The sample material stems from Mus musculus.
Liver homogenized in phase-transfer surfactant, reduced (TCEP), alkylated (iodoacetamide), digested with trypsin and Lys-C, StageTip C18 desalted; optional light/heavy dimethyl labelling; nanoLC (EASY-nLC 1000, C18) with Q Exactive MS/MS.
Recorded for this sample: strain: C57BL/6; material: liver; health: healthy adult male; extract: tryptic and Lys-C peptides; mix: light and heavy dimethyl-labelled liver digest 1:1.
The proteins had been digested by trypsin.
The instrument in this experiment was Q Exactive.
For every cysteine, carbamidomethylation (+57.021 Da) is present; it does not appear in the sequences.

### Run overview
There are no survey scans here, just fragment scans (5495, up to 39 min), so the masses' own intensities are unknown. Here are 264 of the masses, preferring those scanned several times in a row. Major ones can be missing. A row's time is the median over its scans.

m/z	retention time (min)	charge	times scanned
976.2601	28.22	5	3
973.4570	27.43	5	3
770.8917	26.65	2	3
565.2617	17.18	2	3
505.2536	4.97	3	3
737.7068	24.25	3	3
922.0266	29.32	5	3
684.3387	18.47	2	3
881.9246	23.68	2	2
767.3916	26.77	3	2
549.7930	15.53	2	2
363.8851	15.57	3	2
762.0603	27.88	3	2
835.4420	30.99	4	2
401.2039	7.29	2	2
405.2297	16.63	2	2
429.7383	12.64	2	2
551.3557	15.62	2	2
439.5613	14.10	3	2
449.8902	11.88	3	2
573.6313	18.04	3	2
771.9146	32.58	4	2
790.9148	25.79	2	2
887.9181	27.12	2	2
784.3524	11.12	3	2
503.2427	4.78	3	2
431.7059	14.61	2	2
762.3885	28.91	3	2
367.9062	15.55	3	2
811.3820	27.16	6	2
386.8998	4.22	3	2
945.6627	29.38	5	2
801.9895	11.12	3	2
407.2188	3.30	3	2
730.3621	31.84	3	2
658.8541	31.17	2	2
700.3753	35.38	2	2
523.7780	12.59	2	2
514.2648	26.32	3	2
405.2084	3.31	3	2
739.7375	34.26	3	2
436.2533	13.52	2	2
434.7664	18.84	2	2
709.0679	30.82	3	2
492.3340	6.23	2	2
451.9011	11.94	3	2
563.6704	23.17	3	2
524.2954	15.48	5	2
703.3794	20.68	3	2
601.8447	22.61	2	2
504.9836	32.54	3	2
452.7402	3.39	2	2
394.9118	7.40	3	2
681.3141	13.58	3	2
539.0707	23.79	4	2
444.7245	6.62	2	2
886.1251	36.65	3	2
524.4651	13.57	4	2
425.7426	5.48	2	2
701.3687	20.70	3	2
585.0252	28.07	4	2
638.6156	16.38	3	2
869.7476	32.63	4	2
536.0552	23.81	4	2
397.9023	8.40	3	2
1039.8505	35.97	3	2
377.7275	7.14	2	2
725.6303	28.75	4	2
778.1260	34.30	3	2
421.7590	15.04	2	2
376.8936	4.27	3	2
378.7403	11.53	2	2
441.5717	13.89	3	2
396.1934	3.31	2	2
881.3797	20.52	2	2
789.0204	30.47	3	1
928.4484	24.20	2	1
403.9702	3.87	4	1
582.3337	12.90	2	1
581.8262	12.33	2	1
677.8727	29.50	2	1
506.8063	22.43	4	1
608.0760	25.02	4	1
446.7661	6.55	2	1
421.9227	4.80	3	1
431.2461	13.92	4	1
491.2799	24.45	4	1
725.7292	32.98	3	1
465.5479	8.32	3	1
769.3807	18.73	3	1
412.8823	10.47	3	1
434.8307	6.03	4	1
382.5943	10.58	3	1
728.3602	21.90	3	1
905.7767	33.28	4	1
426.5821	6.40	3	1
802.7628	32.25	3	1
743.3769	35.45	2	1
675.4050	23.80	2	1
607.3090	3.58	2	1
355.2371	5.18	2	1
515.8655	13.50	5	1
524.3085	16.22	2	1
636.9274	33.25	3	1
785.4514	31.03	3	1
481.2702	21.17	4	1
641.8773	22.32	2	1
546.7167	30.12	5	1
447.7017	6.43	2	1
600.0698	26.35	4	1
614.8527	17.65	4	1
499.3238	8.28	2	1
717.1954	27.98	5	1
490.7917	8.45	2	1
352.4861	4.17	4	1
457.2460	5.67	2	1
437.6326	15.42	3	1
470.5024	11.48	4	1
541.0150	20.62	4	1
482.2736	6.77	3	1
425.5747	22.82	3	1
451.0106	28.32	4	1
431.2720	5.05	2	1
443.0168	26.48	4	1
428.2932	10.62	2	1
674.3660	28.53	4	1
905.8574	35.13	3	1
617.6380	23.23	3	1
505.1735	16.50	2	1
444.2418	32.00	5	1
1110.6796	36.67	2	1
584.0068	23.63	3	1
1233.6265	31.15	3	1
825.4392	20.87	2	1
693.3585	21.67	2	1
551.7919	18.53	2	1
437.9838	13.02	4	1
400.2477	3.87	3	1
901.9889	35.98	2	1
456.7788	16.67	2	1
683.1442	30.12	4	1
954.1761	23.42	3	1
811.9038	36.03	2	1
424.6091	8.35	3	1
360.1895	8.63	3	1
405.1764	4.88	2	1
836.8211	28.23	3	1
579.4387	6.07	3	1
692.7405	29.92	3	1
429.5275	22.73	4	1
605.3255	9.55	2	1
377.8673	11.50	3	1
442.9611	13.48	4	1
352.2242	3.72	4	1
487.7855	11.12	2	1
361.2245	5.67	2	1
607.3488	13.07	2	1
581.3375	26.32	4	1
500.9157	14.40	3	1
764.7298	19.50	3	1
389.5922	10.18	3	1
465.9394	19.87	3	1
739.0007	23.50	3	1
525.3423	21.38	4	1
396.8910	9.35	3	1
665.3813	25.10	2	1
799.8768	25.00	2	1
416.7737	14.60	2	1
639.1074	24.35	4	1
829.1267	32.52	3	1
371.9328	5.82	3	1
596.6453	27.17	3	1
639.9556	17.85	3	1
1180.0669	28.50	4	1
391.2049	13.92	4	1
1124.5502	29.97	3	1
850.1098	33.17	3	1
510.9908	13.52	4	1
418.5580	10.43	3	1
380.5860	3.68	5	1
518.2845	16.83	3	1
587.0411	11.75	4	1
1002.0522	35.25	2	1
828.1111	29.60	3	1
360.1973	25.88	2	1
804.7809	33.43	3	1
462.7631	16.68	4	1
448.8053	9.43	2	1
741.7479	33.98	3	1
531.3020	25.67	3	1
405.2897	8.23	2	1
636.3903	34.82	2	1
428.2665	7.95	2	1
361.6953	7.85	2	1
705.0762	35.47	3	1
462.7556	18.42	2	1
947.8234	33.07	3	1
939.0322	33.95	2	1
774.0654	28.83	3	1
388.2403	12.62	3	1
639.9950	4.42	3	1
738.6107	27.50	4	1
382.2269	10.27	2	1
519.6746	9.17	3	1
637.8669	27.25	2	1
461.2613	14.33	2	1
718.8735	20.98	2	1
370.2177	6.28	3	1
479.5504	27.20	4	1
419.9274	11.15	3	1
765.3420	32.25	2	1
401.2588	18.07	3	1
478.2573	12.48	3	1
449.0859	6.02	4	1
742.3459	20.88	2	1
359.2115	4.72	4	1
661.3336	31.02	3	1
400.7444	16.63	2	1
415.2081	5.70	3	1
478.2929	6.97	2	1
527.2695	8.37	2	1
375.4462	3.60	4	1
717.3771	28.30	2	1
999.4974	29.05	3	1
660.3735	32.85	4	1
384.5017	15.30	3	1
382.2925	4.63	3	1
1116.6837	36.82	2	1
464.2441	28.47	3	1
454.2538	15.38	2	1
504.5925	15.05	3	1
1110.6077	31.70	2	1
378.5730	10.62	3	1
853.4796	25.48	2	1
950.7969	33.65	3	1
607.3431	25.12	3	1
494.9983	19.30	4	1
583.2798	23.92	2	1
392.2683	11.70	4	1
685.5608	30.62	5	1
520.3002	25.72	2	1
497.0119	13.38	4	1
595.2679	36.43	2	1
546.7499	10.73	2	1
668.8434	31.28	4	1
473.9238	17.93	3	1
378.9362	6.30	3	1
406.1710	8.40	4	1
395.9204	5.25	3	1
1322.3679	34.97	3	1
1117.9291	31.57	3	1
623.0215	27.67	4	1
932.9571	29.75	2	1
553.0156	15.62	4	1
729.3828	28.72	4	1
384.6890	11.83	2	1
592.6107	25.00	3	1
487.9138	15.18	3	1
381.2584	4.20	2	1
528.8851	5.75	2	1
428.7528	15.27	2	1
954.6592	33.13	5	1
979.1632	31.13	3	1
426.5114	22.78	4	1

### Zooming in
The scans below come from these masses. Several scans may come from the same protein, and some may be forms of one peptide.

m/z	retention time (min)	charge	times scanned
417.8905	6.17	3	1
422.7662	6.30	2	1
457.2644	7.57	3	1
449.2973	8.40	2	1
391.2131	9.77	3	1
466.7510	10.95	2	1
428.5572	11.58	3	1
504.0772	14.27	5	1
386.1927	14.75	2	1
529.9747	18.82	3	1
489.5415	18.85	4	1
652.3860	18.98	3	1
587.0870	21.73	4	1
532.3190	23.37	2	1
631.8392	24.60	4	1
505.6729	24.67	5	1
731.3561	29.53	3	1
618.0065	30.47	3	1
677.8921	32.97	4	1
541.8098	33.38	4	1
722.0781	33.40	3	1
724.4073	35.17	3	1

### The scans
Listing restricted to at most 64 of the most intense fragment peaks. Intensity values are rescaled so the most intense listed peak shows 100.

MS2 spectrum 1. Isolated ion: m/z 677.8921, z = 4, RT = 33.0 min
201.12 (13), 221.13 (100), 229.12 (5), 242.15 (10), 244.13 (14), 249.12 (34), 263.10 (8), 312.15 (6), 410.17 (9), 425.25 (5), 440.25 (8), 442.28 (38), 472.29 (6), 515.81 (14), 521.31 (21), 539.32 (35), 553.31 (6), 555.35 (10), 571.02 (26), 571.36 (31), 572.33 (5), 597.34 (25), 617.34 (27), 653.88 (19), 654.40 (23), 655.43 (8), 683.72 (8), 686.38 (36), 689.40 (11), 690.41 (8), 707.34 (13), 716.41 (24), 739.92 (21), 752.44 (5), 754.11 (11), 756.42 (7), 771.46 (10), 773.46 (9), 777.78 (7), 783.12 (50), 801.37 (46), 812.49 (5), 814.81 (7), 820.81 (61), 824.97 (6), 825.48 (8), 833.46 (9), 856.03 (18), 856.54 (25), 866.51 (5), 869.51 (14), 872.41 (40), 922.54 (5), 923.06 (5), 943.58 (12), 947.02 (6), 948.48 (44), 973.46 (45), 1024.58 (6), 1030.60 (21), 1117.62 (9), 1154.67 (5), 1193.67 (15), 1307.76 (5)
Identified fragments:
a2	221.13
y22(3+)	820.81
y21(3+)	783.12
b2	249.12
y5	617.34
y10(2+)	597.34
y19(3+)	716.41
y13(2+)	739.92
y9	1030.60
y11(2+)	653.88
y10	1193.67
y9(2+)	515.81
internal-LS	201.12
y8	943.58
y20(3+)	754.11
y12(2+)	689.40
b10	1117.62
y6	773.46
y8(2+)	472.29
y15(2+)	824.97
y18(2+)	1024.58
Sequence: TFLSIVK[Dimethyl]NEGITALYSGLK[Dimethyl]PTMIR [0.85]

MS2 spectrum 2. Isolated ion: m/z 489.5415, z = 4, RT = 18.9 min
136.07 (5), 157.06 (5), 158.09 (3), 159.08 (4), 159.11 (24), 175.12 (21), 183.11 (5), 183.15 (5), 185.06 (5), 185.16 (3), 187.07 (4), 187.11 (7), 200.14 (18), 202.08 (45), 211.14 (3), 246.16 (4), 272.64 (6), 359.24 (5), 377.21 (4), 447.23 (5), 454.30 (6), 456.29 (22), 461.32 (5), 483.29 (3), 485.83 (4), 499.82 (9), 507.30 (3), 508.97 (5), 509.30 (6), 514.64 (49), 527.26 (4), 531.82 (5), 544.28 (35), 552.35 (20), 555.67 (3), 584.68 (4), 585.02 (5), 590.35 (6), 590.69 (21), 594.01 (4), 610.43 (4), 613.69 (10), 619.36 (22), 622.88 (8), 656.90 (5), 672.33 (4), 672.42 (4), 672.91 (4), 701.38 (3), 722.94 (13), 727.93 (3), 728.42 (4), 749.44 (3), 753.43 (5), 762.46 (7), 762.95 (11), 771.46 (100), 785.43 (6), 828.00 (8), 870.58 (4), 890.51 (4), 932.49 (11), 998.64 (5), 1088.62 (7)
Identified fragments:
y13(2+)	771.46
y13(3+)	514.64
internal-SN	202.08
y5	544.28
a2	159.11
y16(3+)	619.36
y1	175.12
y12(2+)	722.94
y13-NH3(2+)	762.95
y8	932.49
y14(2+)	828.00
y10(2+)	622.88
b2	187.11
y13-H2O(2+)	762.46
y9	1088.62
y7	785.43
y5(2+)	272.64
internal-PTVK[Dimethyl]	454.30
y15(3+)	590.35
internal-LP-CO	183.15
y4	447.23
y11(2+) iso1	672.91
internal-PTVK[Dimethyl]K[Dimethyl]	610.43
y11(2+)	672.42
y5-NH3	527.26
internal-LP	211.14
y1-NH3	158.09
Sequence: VSNLPTVK[Dimethyl]K[Dimethyl]FLQPGSQR [0.90]

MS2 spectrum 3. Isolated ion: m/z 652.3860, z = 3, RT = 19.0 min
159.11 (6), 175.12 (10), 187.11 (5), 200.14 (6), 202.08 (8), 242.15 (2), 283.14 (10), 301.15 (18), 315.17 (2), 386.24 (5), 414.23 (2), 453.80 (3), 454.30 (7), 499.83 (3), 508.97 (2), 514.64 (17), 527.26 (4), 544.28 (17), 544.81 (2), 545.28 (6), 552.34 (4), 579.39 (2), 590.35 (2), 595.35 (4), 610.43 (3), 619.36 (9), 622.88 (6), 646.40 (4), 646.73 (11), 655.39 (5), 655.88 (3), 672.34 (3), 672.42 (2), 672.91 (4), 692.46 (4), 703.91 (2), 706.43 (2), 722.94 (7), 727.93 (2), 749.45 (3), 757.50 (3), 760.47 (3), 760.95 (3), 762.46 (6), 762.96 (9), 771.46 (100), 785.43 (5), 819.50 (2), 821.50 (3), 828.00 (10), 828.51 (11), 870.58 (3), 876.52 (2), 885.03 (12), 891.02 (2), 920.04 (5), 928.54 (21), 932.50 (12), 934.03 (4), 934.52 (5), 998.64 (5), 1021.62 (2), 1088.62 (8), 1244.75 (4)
The same neutral mass as scan 2, in a different charge state and at about the same time. Recurring here: scan 2's y8, y9, y10(2+), y12(2+), y13(2+), y14(2+), y15(3+) and y16(3+).
Identified fragments:
y13(2+)	771.46
y16(2+)	928.54
b3	301.15
y5	544.28
y15(2+)	885.03
y8	932.50
y14(2+) iso1	828.51
y1	175.12
b3-H2O	283.14
y14(2+)	828.00
y13-NH3(2+)	762.96
y16(3+)	619.36
y9	1088.62
internal-SN	202.08
y12(2+)	722.94
internal-PTVK[Dimethyl]	454.30
a2	159.11
y10(2+)	622.88
y13-H2O(2+)	762.46
y7	785.43
y16-NH3(2+)	920.04
a4	386.24
b2	187.11
y14(3+)	552.34
y10	1244.75
y5-NH3	527.26
y6	672.34
internal-PTVK[Dimethyl]K[Dimethyl]	610.43
internal-PTVK[Dimethyl]K[Dimethyl]F	757.50
y15(3+)	590.35
internal-SNL	315.17
b12(2+)	706.43
b4	414.23
b16(2+)	891.02
y9(2+)	544.81
internal-LQ	242.15
y15-NH3(2+)	876.52
Sequence: VSNLPTVK[Dimethyl]K[Dimethyl]FLQPGSQR [0.90]

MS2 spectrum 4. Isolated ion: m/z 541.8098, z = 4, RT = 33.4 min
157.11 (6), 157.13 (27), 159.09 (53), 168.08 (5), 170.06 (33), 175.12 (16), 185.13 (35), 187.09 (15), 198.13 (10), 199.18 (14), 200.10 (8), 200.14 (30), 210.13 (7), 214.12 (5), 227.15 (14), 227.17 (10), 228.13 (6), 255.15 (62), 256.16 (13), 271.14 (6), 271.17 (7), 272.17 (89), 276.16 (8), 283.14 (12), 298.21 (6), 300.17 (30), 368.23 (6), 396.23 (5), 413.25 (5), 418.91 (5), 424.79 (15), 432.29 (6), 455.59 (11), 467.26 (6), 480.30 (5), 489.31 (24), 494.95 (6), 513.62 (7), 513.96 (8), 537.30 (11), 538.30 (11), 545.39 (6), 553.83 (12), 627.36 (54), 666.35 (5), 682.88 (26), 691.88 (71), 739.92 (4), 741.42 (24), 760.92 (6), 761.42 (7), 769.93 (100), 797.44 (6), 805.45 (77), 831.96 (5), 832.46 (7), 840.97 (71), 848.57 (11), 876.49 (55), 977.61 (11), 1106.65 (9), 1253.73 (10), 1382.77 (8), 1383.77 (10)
Identified fragments:
y12(2+)	769.93
a2	272.17
y13(2+)	805.45
y10(2+)	691.88
y14(2+)	840.97
y15(2+)	876.49
y9(2+)	627.36
immonium W	159.09
internal-LA	185.13
b2	300.17
internal-LA-CO	157.13
y10-H2O(2+)	682.88
y7(2+)	489.31
y11(2+)	741.42
y1	175.12
y6(2+)	424.79
internal-LL-CO	199.18
internal-LAA	256.16
y8(2+)	553.83
y6	848.57
y7	977.61
y13(3+)	537.30
internal-LL	227.17
y9	1253.73
y10 iso1	1383.77
y8	1106.65
y10	1382.77
y2	276.16
y12(3+) iso1	513.96
internal-AAG	200.10
y12(3+)	513.62
y14-NH3(2+)	832.46
y12-NH3(2+)	761.42
y3	432.29
y1-H2O	157.11
internal-LLA	298.21
y12-H2O(2+)	760.92
internal-AGV	228.13
y14-H2O(2+)	831.96
b3	413.25
y7-H2O(2+)	480.30
internal-AAA	214.12
Sequence: WLLAAAGVEFEEK[Dimethyl]FLK[Dimethyl]TR [0.85]

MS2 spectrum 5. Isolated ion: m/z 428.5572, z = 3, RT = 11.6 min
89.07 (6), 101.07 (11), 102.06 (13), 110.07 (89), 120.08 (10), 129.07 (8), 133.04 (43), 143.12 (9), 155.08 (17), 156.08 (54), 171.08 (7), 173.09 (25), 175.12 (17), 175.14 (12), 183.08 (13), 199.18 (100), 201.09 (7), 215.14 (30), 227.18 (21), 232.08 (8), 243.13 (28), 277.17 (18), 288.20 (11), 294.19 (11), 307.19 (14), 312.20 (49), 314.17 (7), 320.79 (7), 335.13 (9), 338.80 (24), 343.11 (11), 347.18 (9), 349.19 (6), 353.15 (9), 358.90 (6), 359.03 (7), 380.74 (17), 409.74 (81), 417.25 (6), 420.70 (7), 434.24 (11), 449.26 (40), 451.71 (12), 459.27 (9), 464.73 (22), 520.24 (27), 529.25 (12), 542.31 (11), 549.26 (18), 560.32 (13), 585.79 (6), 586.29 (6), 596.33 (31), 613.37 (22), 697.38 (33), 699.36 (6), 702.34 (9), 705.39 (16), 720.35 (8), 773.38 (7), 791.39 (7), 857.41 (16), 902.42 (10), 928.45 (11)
Identified fragments:
a2	199.18
immonium H	110.07
y1	156.08
y2	312.20
immonium C(cam)	133.04
y3	449.26
y5	697.38
y4	596.33
internal-LE-CO	215.14
internal-LE	243.13
y8-H2O(2+)	520.24
internal-EA-CO	173.09
y7(2+)	464.73
b2	227.18
y6	857.41
internal-EA-H2O	183.08
immonium E	102.06
y8(2+)	529.25
y7	928.45
internal-TFHK[Dimethyl]	542.31
y2-H2O	294.19
immonium F	120.08
internal-AC	232.08
internal-EA	201.09
y6-NH3(2+)	420.70
internal-LEA	314.17
y5(2+)	349.19
y9(2+) iso1	586.29
y9(2+)	585.79
Sequence: LLEACTFHK[Dimethyl]H [0.90]

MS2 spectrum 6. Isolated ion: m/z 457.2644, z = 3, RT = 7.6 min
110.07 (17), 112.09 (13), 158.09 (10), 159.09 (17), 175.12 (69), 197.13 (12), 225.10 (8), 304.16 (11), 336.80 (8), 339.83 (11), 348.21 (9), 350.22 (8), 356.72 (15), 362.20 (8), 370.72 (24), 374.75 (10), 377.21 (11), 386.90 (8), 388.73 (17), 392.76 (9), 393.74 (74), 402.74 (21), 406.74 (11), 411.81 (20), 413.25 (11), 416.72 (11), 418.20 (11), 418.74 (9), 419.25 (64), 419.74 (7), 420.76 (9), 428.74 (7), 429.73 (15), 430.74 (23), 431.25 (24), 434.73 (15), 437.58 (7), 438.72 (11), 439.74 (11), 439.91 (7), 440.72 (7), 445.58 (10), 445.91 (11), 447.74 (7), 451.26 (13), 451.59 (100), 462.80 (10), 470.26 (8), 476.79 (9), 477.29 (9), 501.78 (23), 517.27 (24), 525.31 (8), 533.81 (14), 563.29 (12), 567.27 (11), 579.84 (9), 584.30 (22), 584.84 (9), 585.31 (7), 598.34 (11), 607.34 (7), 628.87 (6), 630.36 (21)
Identified fragments:
prec-NH3(3+)	451.59
y6(2+)	393.74
y1	175.12
y10(3+)	419.25
y4	517.27
b6(2+)	370.72
y8(2+)	501.78
b5	584.30
y5	630.36
b9(2+)	533.81
y7(2+)	451.26
immonium R-NH3	112.09
y2	304.16
y3	418.20
b10(2+)	598.34
b5-NH3	567.27
y1-NH3	158.09
b8(2+)	476.79
y9(3+)	386.90
b6-NH3(2+)	362.20
internal-PK[Dimethyl]TD	470.26
b3-H2O	350.22
b9-NH3(2+)	525.31
Sequence: NPK[Dimethyl]TDK[Dimethyl]LVNER [0.90]

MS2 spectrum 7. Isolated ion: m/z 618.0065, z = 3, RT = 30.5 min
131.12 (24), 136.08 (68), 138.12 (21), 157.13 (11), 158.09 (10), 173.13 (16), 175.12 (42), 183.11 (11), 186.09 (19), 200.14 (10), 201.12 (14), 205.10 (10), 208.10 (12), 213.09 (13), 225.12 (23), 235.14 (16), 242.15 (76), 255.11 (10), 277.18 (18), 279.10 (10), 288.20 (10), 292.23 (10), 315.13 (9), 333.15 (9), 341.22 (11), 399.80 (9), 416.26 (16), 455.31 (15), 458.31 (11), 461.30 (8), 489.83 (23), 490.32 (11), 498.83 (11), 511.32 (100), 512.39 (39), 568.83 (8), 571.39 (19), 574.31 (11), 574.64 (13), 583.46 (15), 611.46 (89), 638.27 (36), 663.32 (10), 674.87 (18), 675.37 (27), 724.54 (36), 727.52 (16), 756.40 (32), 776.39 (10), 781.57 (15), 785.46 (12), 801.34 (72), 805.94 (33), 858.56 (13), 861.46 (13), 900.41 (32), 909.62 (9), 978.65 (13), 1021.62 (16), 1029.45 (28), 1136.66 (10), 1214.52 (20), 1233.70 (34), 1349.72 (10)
Identified fragments:
y8(2+)	511.32
b2	242.15
immonium Y	136.08
y1	175.12
y10	1233.70
y13(2+)	805.94
y12(2+)	756.40
y11(2+) iso1	675.37
b2-NH3	225.12
y5	571.39
y11(2+)	674.87
y8	1021.62
y6	727.52
y7	858.56
y14-NH3(2+)	861.46
y4	458.31
b3	341.22
internal-PDYMK[Dimethyl]	663.32
y9	1136.66
y1-NH3	158.09
y9(2+)	568.83
Sequence: IQVYDPDYMK[Dimethyl]LILGR [0.90]

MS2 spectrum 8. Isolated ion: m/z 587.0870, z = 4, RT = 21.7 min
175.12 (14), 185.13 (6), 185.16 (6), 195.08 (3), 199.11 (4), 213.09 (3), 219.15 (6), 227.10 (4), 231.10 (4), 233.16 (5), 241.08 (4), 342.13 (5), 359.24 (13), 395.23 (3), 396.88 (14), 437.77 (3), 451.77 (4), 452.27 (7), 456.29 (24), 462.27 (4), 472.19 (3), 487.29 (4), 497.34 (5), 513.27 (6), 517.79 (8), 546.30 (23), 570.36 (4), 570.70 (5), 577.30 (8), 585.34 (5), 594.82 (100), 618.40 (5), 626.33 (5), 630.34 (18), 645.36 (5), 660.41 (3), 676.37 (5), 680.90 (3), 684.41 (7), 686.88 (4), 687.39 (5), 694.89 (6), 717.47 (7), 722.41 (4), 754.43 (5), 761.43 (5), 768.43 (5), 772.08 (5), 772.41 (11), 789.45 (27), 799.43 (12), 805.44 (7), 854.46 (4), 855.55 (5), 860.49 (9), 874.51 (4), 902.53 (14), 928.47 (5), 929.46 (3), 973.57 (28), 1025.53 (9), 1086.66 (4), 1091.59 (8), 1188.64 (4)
Identified fragments:
y11(2+)	594.82
b8	973.57
b6	789.45
y10(2+)	546.30
y12(2+)	630.34
y1	175.12
b7	902.53
y11(3+)	396.88
y6(2+)	359.24
b6-NH3	772.41
internal-QK[Dimethyl]YE	577.30
y9(2+)	517.79
y10	1091.59
y6	717.47
y8(2+)	452.27
a2	185.16
internal-IA	185.13
y5	618.40
b4	497.34
b9	1086.66
y4	462.27
y11	1188.64
y14(2+)	722.41
y13(2+)	686.88
b8(2+)	487.29
b7(2+)	451.77
b6(2+)	395.23
b5	660.41
internal-PGMGE	472.19
Sequence: LVQK[Dimethyl]YEIALAPGMGEVK[Dimethyl]TVSR [0.85]

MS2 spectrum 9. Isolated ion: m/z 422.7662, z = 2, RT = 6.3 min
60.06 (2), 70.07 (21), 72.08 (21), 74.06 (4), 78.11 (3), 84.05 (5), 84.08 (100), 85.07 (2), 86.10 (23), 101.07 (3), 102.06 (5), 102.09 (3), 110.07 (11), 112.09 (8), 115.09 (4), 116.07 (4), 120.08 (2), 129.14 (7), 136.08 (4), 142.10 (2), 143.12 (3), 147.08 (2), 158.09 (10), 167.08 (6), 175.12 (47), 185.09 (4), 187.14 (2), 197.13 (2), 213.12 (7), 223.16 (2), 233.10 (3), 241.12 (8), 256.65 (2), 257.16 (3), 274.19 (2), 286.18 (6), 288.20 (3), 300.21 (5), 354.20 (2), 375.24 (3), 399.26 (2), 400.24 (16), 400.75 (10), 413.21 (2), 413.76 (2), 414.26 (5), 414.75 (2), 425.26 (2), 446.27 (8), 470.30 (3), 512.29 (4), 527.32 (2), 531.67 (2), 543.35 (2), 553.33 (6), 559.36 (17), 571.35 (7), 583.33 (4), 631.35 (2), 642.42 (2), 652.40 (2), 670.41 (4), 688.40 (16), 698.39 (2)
Identified fragments:
immonium K-NH3	84.08
y1	175.12
immonium L/I	86.10
immonium V	72.08
y5	559.36
y6	688.40
y1-NH3	158.09
immonium R-NH3	112.09
y4	446.27
b5	571.35
a1	129.14
b2	286.18
b5-H2O	553.33
immonium E-H2O	84.05
prec-NH3(2+)	414.26
immonium E	102.06
b6	670.41
immonium T	74.06
y2-NH3	257.16
y3	375.24
b4	470.30
prec-H2O(2+)	413.76
y2	274.19
b3	399.26
a6	642.42
b6-H2O	652.40
Sequence: [Dimethyl]-KELATVR [0.85]

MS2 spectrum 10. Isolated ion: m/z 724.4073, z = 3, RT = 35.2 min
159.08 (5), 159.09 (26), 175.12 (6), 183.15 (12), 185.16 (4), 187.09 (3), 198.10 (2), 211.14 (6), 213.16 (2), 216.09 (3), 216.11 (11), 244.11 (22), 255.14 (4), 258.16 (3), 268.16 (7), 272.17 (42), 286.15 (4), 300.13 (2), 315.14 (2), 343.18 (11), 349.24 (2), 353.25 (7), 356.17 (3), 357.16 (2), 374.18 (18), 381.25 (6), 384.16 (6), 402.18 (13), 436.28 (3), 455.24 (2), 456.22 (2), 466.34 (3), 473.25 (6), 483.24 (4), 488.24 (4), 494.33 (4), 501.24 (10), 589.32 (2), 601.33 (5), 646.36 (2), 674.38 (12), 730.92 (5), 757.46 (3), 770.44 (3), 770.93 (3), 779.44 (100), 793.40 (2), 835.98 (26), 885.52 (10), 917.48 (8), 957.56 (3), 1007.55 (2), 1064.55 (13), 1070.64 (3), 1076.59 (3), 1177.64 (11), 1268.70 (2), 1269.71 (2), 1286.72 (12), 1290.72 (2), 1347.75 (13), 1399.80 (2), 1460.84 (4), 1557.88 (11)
Identified fragments:
y13(2+)	779.44
y2	272.17
y14(2+)	835.98
immonium W	159.09
internal-GW	244.11
a4	374.18
y8	1064.55
y11	1347.75
b4	402.18
internal-IP-CO	183.15
y11(2+)	674.38
y9	1177.64
internal-GW-CO	216.11
y13	1557.88
internal-GWV	343.18
b5	501.24
y15(2+)	885.52
y7	917.48
internal-PIG	268.16
a5	473.25
internal-IP	211.14
internal-IPIG	381.25
b4-H2O	384.16
y1	175.12
b2	159.08
y12(2+)	730.92
y5	601.33
b5-H2O	483.24
y12	1460.84
internal-WV	286.15
internal-PIGLL	494.33
y2-NH3	255.14
internal-VI-CO	185.16
y4	488.24
internal-WV-CO	258.16
y6	757.46
y13-NH3(2+)	770.93
y13-H2O(2+)	770.44
internal-VI	213.16
y10	1290.72
y9(2+)	589.32
internal-AGW	315.14
Sequence: SAGWVIPIGLLFCK[Dimethyl]LSEPR [0.90]

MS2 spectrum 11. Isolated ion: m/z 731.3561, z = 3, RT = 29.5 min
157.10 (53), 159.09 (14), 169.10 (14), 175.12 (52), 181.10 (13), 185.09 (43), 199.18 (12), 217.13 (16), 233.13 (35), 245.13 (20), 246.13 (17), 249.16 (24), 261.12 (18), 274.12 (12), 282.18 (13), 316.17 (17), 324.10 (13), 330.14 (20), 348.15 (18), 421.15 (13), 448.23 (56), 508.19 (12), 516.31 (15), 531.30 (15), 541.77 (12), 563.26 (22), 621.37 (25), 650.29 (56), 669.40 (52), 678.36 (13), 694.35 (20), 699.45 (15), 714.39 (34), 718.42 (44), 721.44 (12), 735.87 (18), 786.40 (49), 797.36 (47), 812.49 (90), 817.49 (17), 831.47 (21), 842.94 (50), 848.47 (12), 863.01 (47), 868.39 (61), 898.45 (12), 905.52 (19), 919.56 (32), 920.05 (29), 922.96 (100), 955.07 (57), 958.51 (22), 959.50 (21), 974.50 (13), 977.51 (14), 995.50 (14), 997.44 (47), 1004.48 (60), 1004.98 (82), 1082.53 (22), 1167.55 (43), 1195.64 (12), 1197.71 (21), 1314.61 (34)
Identified fragments:
y15(2+)	922.96
y16(2+) iso1	1004.98
y7	868.39
y16(2+)	1004.48
y3	448.23
y5	650.29
a2	157.10
y1	175.12
y14(2+)	842.94
y13(2+)	786.40
y8	997.44
y6	797.36
y10	1167.55
b2	185.09
internal-PY-CO	233.13
y11	1314.61
y4	563.26
b9	1082.53
b3-H2O	330.14
b3	348.15
internal-PY	261.12
y12(2+)	735.87
internal-CI-CO	246.13
internal-CITK[Dimethyl]	531.30
internal-PYC	421.15
internal-YC	324.10
b9(2+)	541.77
b4	508.19
internal-CI	274.12
Sequence: SPYCITK[Dimethyl]FGIEAFSDCLR [0.90]

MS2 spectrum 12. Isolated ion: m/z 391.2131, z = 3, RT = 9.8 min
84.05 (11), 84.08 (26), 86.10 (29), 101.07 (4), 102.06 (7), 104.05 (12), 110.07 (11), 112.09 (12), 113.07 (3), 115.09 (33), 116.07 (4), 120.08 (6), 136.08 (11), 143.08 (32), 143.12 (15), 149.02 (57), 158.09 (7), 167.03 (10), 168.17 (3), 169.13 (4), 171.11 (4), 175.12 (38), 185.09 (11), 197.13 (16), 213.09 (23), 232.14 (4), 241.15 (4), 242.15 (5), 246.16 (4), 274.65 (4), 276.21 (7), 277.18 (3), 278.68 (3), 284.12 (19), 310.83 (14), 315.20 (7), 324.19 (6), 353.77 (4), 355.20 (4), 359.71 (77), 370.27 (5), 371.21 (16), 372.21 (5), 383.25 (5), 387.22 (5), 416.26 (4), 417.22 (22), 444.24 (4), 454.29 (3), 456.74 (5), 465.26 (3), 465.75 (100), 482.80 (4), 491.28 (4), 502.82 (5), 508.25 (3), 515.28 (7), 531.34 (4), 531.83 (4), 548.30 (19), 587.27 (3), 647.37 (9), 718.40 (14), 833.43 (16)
Identified fragments:
y8(2+)	465.75
y6(2+)	359.71
y1	175.12
a2	115.09
b2	143.08
internal-PD	213.09
y7(2+)	417.22
y4	548.30
internal-PDA	284.12
internal-VP	197.13
y7	833.43
internal-AV-CO	143.12
y8(3+)	310.83
y6	718.40
immonium R-NH3	112.09
internal-PD-CO	185.09
y5	647.37
y1-NH3	158.09
y9(2+)	515.28
y5(2+)	324.19
y8-H2O(2+)	456.74
b3	242.15
y3	491.28
internal-VP-CO	169.13
internal-AV	171.11
y4(2+)	274.65
Sequence: AAVPDAVGK[Dimethyl]CR [0.90]

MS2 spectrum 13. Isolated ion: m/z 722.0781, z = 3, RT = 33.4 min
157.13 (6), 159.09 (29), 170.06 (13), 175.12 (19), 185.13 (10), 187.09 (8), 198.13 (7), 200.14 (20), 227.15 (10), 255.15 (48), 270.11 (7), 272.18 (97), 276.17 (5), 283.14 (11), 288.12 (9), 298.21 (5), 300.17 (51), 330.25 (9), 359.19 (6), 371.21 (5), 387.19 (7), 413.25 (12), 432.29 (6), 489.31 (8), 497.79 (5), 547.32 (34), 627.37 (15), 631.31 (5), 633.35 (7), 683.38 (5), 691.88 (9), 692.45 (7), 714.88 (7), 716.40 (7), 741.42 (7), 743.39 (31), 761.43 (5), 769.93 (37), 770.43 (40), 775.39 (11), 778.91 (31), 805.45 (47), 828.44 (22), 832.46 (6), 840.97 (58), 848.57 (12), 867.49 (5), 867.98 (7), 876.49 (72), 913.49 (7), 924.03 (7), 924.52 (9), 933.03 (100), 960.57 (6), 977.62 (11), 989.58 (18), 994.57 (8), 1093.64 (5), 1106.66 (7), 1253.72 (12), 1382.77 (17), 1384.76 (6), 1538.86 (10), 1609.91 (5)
Same neutral mass as scan 4, in a different charge state and at about the same time. Shared peaks include that scan's y9(2+), y10, y10(2+), y11(2+), y12(2+), y13(2+), y14(2+) and y15(2+).
Identified fragments:
y16(2+)	933.03
a2	272.18
y15(2+)	876.49
y14(2+)	840.97
b2	300.17
y13(2+)	805.45
y12(2+) iso1	770.43
y12(2+)	769.93
immonium W	159.09
y1	175.12
y17(2+)	989.58
y10	1382.77
y9(2+)	627.37
y9	1253.72
b3	413.25
y6	848.57
y7	977.62
y12	1538.86
internal-LA	185.13
y16-NH3(2+)	924.52
y10(2+)	691.88
y7(2+)	489.31
y11(2+)	741.42
y15-NH3(2+)	867.98
y8	1106.66
prec-NH3(3+)	716.40
y16-H2O(2+)	924.03
y5	692.45
y14-NH3(2+)	832.46
y3	432.29
internal-LA-CO	157.13
y2	276.17
y15-H2O(2+)	867.49
y13	1609.91
internal-LLA	298.21
b7	683.38
Sequence: WLLAAAGVEFEEK[Dimethyl]FLK[Dimethyl]TR [0.90]

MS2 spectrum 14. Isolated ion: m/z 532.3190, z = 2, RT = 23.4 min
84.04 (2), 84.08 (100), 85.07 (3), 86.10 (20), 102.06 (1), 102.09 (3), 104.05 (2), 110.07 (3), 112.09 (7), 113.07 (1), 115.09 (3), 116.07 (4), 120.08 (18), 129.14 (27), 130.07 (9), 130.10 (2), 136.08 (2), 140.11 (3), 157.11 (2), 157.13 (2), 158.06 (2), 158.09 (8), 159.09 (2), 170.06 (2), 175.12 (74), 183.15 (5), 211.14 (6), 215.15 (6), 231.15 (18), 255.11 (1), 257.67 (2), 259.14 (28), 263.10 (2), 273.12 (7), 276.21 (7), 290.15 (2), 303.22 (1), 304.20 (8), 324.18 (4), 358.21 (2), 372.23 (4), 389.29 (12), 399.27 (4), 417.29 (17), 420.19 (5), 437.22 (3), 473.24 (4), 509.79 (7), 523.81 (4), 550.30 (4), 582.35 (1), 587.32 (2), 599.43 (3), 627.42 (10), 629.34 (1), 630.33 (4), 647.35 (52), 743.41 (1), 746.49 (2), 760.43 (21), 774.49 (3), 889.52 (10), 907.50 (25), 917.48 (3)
Identified fragments:
immonium K-NH3	84.08
y1	175.12
y5	647.35
a1	129.14
y7	907.50
y6	760.43
immonium L/I	86.10
immonium F	120.08
b3	417.29
a3	389.29
b7	889.52
b5	627.42
y1-NH3	158.09
b2	304.20
a2	276.21
immonium R-NH3	112.09
y2-NH3	273.12
internal-LP	211.14
internal-LP-CO	183.15
y3-NH3	420.19
y5-NH3	630.33
b3-H2O	399.27
y5(2+)	324.18
internal-PLFD	473.24
prec-NH3(2+)	523.81
y4	550.30
b6	774.49
a5	599.43
y3	437.22
internal-FLP	358.21
y1-H2O	157.11
internal-FD	263.10
y2	290.15
a6	746.49
b1	157.13
b4(2+)	257.67
y6-NH3	743.41
y5-H2O	629.34
Sequence: [Dimethyl]-KFLPLFDR [0.55] or K[Dimethyl]FLPLFDR [0.30]
Same sequence; the site is what is uncertain.

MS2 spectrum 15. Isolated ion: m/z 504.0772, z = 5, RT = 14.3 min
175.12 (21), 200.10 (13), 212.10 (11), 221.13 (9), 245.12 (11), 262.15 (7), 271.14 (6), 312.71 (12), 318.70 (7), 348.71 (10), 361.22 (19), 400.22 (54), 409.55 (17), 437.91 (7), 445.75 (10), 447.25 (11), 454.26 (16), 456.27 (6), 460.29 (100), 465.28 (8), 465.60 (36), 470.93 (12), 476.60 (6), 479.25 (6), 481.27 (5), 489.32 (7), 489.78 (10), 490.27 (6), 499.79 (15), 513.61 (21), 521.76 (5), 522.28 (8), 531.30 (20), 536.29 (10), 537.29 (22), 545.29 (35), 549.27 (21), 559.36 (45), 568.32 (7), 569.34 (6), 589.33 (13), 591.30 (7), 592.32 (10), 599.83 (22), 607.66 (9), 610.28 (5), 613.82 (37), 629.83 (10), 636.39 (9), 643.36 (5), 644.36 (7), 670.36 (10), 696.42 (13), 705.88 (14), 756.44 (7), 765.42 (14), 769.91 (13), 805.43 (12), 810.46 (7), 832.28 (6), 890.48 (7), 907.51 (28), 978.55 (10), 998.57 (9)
Identified fragments:
y4	460.29
y5	559.36
b10(2+)	613.82
b9(2+)	545.29
y8	907.51
b14(3+)	537.29
y1	175.12
b13(3+)	513.61
y3	361.22
b10(3+)	409.55
y8(2+)	454.26
b12(2+)	705.88
internal-AQ	200.10
b13(2+)	769.91
y6	696.42
y11(2+)	589.33
b14(2+)	805.43
b5(2+)	312.71
b12(3+)	470.93
internal-PN	212.10
y2-NH3	245.12
b11(3+)	447.25
b9-H2O(2+)	536.29
y9	978.55
y9(2+)	489.78
y6(2+)	348.71
b11(2+)	670.36
y8-NH3(2+)	445.75
b16(3+)	607.66
b8(2+)	465.28
y2	262.15
y8-NH3	890.48
y7	810.46
y13(3+)	476.60
b8-H2O(2+)	456.27
internal-AQA	271.14
Sequence: [Dimethyl]-KPVK[Dimethyl]DFASCHLAQAPNHVVVSR [0.75] or K[Dimethyl]PVK[Dimethyl]DFASCHLAQAPNHVVVSR [0.15]
Same sequence; the site is what is uncertain.

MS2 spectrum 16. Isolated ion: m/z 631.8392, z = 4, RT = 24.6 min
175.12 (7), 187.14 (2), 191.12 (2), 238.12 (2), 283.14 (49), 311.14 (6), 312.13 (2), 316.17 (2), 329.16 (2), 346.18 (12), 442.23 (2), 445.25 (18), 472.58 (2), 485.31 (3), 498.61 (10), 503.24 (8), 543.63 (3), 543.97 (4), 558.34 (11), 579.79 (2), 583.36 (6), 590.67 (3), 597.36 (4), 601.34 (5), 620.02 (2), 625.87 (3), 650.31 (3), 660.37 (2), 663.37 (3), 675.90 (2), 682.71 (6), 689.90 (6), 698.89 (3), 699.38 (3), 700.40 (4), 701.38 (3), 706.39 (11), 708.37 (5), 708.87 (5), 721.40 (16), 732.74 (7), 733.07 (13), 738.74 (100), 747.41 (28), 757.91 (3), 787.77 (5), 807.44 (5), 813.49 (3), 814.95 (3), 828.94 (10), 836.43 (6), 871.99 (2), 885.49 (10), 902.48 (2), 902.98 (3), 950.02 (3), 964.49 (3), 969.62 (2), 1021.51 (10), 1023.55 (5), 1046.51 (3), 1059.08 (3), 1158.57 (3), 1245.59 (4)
Identified fragments:
y19(3+)	738.74
a2	283.14
y4	445.25
y6	721.40
y3	346.18
y5	558.34
y18(3+)	706.39
y9	1021.51
y15(2+)	885.49
y1	175.12
y17(3+)	682.71
y7	836.43
b2	311.14
internal-PAFEK[Dimethyl]	601.34
y20(3+)	787.77
y14(2+)	807.44
y17(2+)	1023.55
y11	1245.59
y8	964.49
y15(3+)	590.67
y16(2+)	950.02
y18(2+)	1059.08
b15(2+) iso1	902.98
y10	1158.57
y13(2+)	757.91
y3-NH3	329.16
y10(2+)	579.79
internal-FPA	316.17
b15(2+)	902.48
Sequence: YFPAFEK[Dimethyl]VLK[Dimethyl]SHGQDYLVGNR [0.90]

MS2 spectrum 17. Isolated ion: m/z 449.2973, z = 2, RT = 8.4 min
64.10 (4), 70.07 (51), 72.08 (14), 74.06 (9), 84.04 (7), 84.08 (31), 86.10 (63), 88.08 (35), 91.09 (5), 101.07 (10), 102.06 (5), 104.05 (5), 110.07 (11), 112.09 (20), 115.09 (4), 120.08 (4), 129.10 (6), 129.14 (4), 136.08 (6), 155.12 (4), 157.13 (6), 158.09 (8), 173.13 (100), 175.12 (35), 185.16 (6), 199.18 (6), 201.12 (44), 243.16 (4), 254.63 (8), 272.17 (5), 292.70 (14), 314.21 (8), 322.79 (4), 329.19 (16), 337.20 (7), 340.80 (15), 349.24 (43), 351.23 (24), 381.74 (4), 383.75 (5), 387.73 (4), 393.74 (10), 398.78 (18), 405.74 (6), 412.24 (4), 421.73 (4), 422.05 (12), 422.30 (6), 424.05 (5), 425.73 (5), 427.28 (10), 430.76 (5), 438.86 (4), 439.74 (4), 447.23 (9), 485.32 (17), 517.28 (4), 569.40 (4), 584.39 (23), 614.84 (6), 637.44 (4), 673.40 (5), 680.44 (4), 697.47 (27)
Identified fragments:
a2	173.13
immonium L/I	86.10
immonium P	70.07
b2	201.12
y6(2+)	349.24
y1	175.12
y6	697.47
y5	584.39
immonium R-NH3	112.09
y7(2+)	398.78
y4	485.32
y3	329.19
y5(2+)	292.70
immonium V	72.08
a1	74.06
b3	314.21
y1-NH3	158.09
y2	272.17
b5	569.40
y6-NH3	680.44
y4(2+)	243.16
Sequence: TVIVK[Dimethyl]GPR [0.90]

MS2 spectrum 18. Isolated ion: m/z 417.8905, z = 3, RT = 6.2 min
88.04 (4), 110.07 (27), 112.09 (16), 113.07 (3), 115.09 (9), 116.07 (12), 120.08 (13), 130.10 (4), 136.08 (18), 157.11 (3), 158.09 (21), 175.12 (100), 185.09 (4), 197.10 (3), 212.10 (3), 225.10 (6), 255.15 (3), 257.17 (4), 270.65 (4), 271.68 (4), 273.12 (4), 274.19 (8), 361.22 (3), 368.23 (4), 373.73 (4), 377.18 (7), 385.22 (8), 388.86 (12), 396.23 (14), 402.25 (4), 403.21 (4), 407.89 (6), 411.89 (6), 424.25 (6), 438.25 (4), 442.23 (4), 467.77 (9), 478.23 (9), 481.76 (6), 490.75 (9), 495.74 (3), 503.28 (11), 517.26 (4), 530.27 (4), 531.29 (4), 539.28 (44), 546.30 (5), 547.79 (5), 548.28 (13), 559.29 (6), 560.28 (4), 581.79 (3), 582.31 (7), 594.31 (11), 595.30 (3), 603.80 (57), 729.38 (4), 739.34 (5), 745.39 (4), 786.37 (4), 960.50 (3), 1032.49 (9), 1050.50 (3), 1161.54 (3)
Identified fragments:
y1	175.12
b10(2+)	539.28
y1-NH3	158.09
immonium R-NH3	112.09
immonium F	120.08
y9(2+)	490.75
y4	478.23
y3	377.18
b9(2+)	481.76
prec-H2O(3+)	411.89
y7	739.34
b10-H2O(2+)	530.27
y2-NH3	273.12
b4(2+)	257.17
b8(2+)	438.25
immonium D	88.04
y1-H2O	157.11
b2-NH3	255.15
Sequence: SR[Dimethyl]GR[Dimethyl]GGFTSDR [0.85]

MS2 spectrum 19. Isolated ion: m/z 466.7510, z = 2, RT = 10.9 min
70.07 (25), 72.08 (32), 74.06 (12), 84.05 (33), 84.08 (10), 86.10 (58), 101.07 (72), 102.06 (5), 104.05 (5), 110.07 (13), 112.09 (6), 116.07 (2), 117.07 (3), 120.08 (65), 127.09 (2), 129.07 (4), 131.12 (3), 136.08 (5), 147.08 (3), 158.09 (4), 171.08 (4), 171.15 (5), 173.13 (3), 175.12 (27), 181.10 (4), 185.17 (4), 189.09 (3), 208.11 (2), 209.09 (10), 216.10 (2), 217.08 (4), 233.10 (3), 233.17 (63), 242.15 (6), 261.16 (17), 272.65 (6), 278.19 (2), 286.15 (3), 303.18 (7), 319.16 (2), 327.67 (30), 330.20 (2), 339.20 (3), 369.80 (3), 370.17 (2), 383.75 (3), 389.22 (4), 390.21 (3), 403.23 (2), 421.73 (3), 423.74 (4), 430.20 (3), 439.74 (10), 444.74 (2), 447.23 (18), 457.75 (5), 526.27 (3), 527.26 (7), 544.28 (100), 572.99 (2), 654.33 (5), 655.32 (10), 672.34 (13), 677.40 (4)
Compared with scan 3, the neutral mass is about 1022.65 Da lighter. Shared peaks include that scan's y1, y5 and y6.
Identified fragments:
y5	544.28
immonium Q	101.07
immonium F	120.08
a2	233.17
immonium L/I	86.10
immonium Q-NH3	84.05
y6-H2O(2+)	327.67
y1	175.12
immonium P	70.07
y4	447.23
b2	261.16
y6	672.34
y6-NH3	655.32
y2	303.18
y5-NH3	527.26
internal-LQ	242.15
y5(2+)	272.65
immonium R-NH3	112.09
y6-H2O	654.33
prec-H2O(2+)	457.75
y1-NH3	158.09
b3	389.22
y2-NH3	286.15
internal-LQP	339.20
y4-NH3	430.20
y3	390.21
internal-QPGS	370.17
internal-SQ	216.10
Sequence: FLQPGSQR [0.99]

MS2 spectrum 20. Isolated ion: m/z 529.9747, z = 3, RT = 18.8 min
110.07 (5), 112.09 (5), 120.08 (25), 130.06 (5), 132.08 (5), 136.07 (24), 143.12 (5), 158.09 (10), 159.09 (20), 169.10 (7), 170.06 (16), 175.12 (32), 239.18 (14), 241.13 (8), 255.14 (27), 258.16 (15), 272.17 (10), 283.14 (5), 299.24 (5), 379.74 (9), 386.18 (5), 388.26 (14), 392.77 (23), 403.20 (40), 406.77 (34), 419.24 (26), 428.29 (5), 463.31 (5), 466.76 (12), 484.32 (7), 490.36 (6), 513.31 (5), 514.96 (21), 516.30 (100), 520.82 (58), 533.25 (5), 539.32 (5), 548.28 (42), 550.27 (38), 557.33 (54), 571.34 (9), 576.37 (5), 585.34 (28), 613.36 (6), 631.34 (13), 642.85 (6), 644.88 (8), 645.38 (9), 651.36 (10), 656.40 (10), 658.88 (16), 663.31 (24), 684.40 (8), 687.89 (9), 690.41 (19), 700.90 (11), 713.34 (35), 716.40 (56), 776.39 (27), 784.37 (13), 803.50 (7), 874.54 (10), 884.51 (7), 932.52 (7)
Identified fragments:
y8(2+)	516.30
b9(2+)	520.82
y12(2+)	716.40
b5	557.33
y4	548.28
b7(2+)	406.77
y1	175.12
b10(2+)	585.34
y6	776.39
y2-NH3	255.14
y3	419.24
immonium F	120.08
y5	663.31
b11(2+)	658.88
y10(2+)	631.34
y7(2+)	466.76
y1-NH3	158.09
y2	272.17
b6	656.40
y11(2+)	687.89
y7	932.52
b4	428.29
b5-H2O	539.32
b8(2+)	463.31
immonium R-NH3	112.09
a3	299.24
Sequence: K[Dimethyl]GLTEVK[Dimethyl]IDEFPR [0.65] or [Dimethyl]-KGLTEVK[Dimethyl]IDEFPR [0.25]
Same sequence; the site is what is uncertain.

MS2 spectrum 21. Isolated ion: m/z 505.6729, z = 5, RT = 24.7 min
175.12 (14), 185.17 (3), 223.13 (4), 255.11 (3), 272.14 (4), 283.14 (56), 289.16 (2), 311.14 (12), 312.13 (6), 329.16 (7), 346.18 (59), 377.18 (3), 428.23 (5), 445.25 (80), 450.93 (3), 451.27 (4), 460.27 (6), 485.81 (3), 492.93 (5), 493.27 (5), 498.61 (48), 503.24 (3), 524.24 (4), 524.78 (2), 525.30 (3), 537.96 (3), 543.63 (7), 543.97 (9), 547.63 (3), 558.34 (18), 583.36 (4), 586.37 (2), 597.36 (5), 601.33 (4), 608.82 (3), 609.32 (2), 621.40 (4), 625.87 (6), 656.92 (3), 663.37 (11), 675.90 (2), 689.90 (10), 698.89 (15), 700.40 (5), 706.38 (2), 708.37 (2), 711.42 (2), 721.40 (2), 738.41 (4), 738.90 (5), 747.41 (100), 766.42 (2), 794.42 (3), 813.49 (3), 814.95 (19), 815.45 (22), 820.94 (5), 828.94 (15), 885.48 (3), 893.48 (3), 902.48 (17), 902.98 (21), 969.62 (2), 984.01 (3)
Identified fragments:
y4	445.25
y3	346.18
a2	283.14
b15(2+) iso1	902.98
y5	558.34
b15(2+)	902.48
y1	175.12
b2	311.14
y3-NH3	329.16
y4-NH3	428.23
y2-NH3	272.14
internal-PAFEK[Dimethyl]	601.33
y4(2+)	223.13
b16(2+)	984.01
y2	289.16
y6	721.40
y18(3+)	706.38
Sequence: YFPAFEK[Dimethyl]VLK[Dimethyl]SHGQDYLVGNR [0.25]

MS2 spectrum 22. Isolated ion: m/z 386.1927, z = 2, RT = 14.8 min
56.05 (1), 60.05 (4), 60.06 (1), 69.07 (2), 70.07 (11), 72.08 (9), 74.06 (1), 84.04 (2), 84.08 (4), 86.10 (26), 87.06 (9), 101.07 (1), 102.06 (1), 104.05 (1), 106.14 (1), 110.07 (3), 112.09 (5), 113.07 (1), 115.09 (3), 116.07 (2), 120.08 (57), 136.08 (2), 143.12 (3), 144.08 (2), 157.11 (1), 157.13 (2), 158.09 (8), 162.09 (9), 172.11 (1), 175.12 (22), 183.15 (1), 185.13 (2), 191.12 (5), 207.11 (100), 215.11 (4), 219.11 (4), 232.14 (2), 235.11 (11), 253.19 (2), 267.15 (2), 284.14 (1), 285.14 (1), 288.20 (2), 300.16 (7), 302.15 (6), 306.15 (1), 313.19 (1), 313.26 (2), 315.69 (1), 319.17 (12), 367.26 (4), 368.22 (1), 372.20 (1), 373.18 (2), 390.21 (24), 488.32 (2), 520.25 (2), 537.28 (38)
Identified fragments:
a2	207.11
immonium F	120.08
y5	537.28
y4	390.21
y1	175.12
y3	319.17
b2	235.11
y1-NH3	158.09
y3-NH3	302.15
internal-FA-CO	191.12
immonium R-NH3	112.09
internal-FA	219.11
a1	60.05
y2-NH3	215.11
y2	232.14
y5-NH3	520.25
y4-NH3	373.18
y4-H2O	372.20
y1-H2O	157.11
internal-FAS	306.15
Sequence: SFFASGR [0.99]

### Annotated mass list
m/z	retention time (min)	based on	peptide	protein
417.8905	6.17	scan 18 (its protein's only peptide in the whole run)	SR[Dimethyl]GR[Dimethyl]GGFTSDR	Cnbp (rests on one peptide)
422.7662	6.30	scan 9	[Dimethyl]-KELATVR	Rpl9
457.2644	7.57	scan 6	NPK[Dimethyl]TDK[Dimethyl]LVNER	Atp1a1
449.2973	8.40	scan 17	TVIVK[Dimethyl]GPR	Rpl9
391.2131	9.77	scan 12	AAVPDAVGK[Dimethyl]CR	Atp1a1 (or a close relative)
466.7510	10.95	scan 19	FLQPGSQR	Gsta3 (or a close relative)
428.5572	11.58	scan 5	LLEACTFHK[Dimethyl]H	Tf
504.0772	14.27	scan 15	[Dimethyl]-KPVK[Dimethyl]DFASCHLAQAPNHVVVSR (site uncertain)	Tf
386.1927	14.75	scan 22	SFFASGR	Slc25a15
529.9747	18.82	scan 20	K[Dimethyl]GLTEVK[Dimethyl]IDEFPR (site uncertain)	Acat2
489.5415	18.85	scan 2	VSNLPTVK[Dimethyl]K[Dimethyl]FLQPGSQR	Gsta3
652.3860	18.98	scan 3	VSNLPTVK[Dimethyl]K[Dimethyl]FLQPGSQR	Gsta3
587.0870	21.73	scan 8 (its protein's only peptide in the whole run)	LVQK[Dimethyl]YEIALAPGMGEVK[Dimethyl]TVSR	Cyp27a1 (rests on one peptide)
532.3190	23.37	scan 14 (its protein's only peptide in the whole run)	[Dimethyl]-KFLPLFDR (site uncertain)	Hspe1 (rests on one peptide)
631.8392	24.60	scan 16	YFPAFEK[Dimethyl]VLK[Dimethyl]SHGQDYLVGNR	Gsta3
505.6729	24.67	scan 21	YFPAFEK[Dimethyl]VLK[Dimethyl]SHGQDYLVGNR (only a guess)	Gsta3, if the peptide is right
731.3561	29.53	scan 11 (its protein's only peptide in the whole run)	SPYCITK[Dimethyl]FGIEAFSDCLR	Bdh1 (rests on one peptide)
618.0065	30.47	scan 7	IQVYDPDYMK[Dimethyl]LILGR	Cyp4a12a (or a close relative)
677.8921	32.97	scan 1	TFLSIVK[Dimethyl]NEGITALYSGLK[Dimethyl]PTMIR	Slc25a15
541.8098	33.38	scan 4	WLLAAAGVEFEEK[Dimethyl]FLK[Dimethyl]TR	Gsta3
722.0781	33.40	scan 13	WLLAAAGVEFEEK[Dimethyl]FLK[Dimethyl]TR	Gsta3
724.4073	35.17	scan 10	SAGWVIPIGLLFCK[Dimethyl]LSEPR	Tf

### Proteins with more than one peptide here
- Scans 1 and 22: 2 peptides of Mitochondrial ornithine transporter 1 (Slc25a15, Q9WVD5). These scans cover residues 196-202 and 252-275 of its 301 residues.
- Scans 2, 3, 4, 13, 16 and 19: 4 peptides of Glutathione S-transferase A3 (Gsta3, P30115). These scans cover residues 21-38, 132-152 and 188-204 of its 221 residues. 1 of the peptides could also come from a close relative. Scan 21 may belong here too.
- Scans 5, 10 and 15: 3 peptides of Serotransferrin (Tf, Q921I1). These scans cover residues 144-162, 589-610 and 688-697 of its 697 residues.
- Scans 6 and 12: 2 peptides of Sodium/potassium-transporting ATPase subunit alpha-1 (Atp1a1, Q8VDN2). These scans cover residues 597-607 and 838-848 of its 1023 residues. 1 of the peptides could also come from a close relative.
- Scans 9 and 17: 2 peptides of Large ribosomal subunit protein uL6 (Rpl9, P51410). These scans cover residues 24-31 and 65-71 of its 192 residues.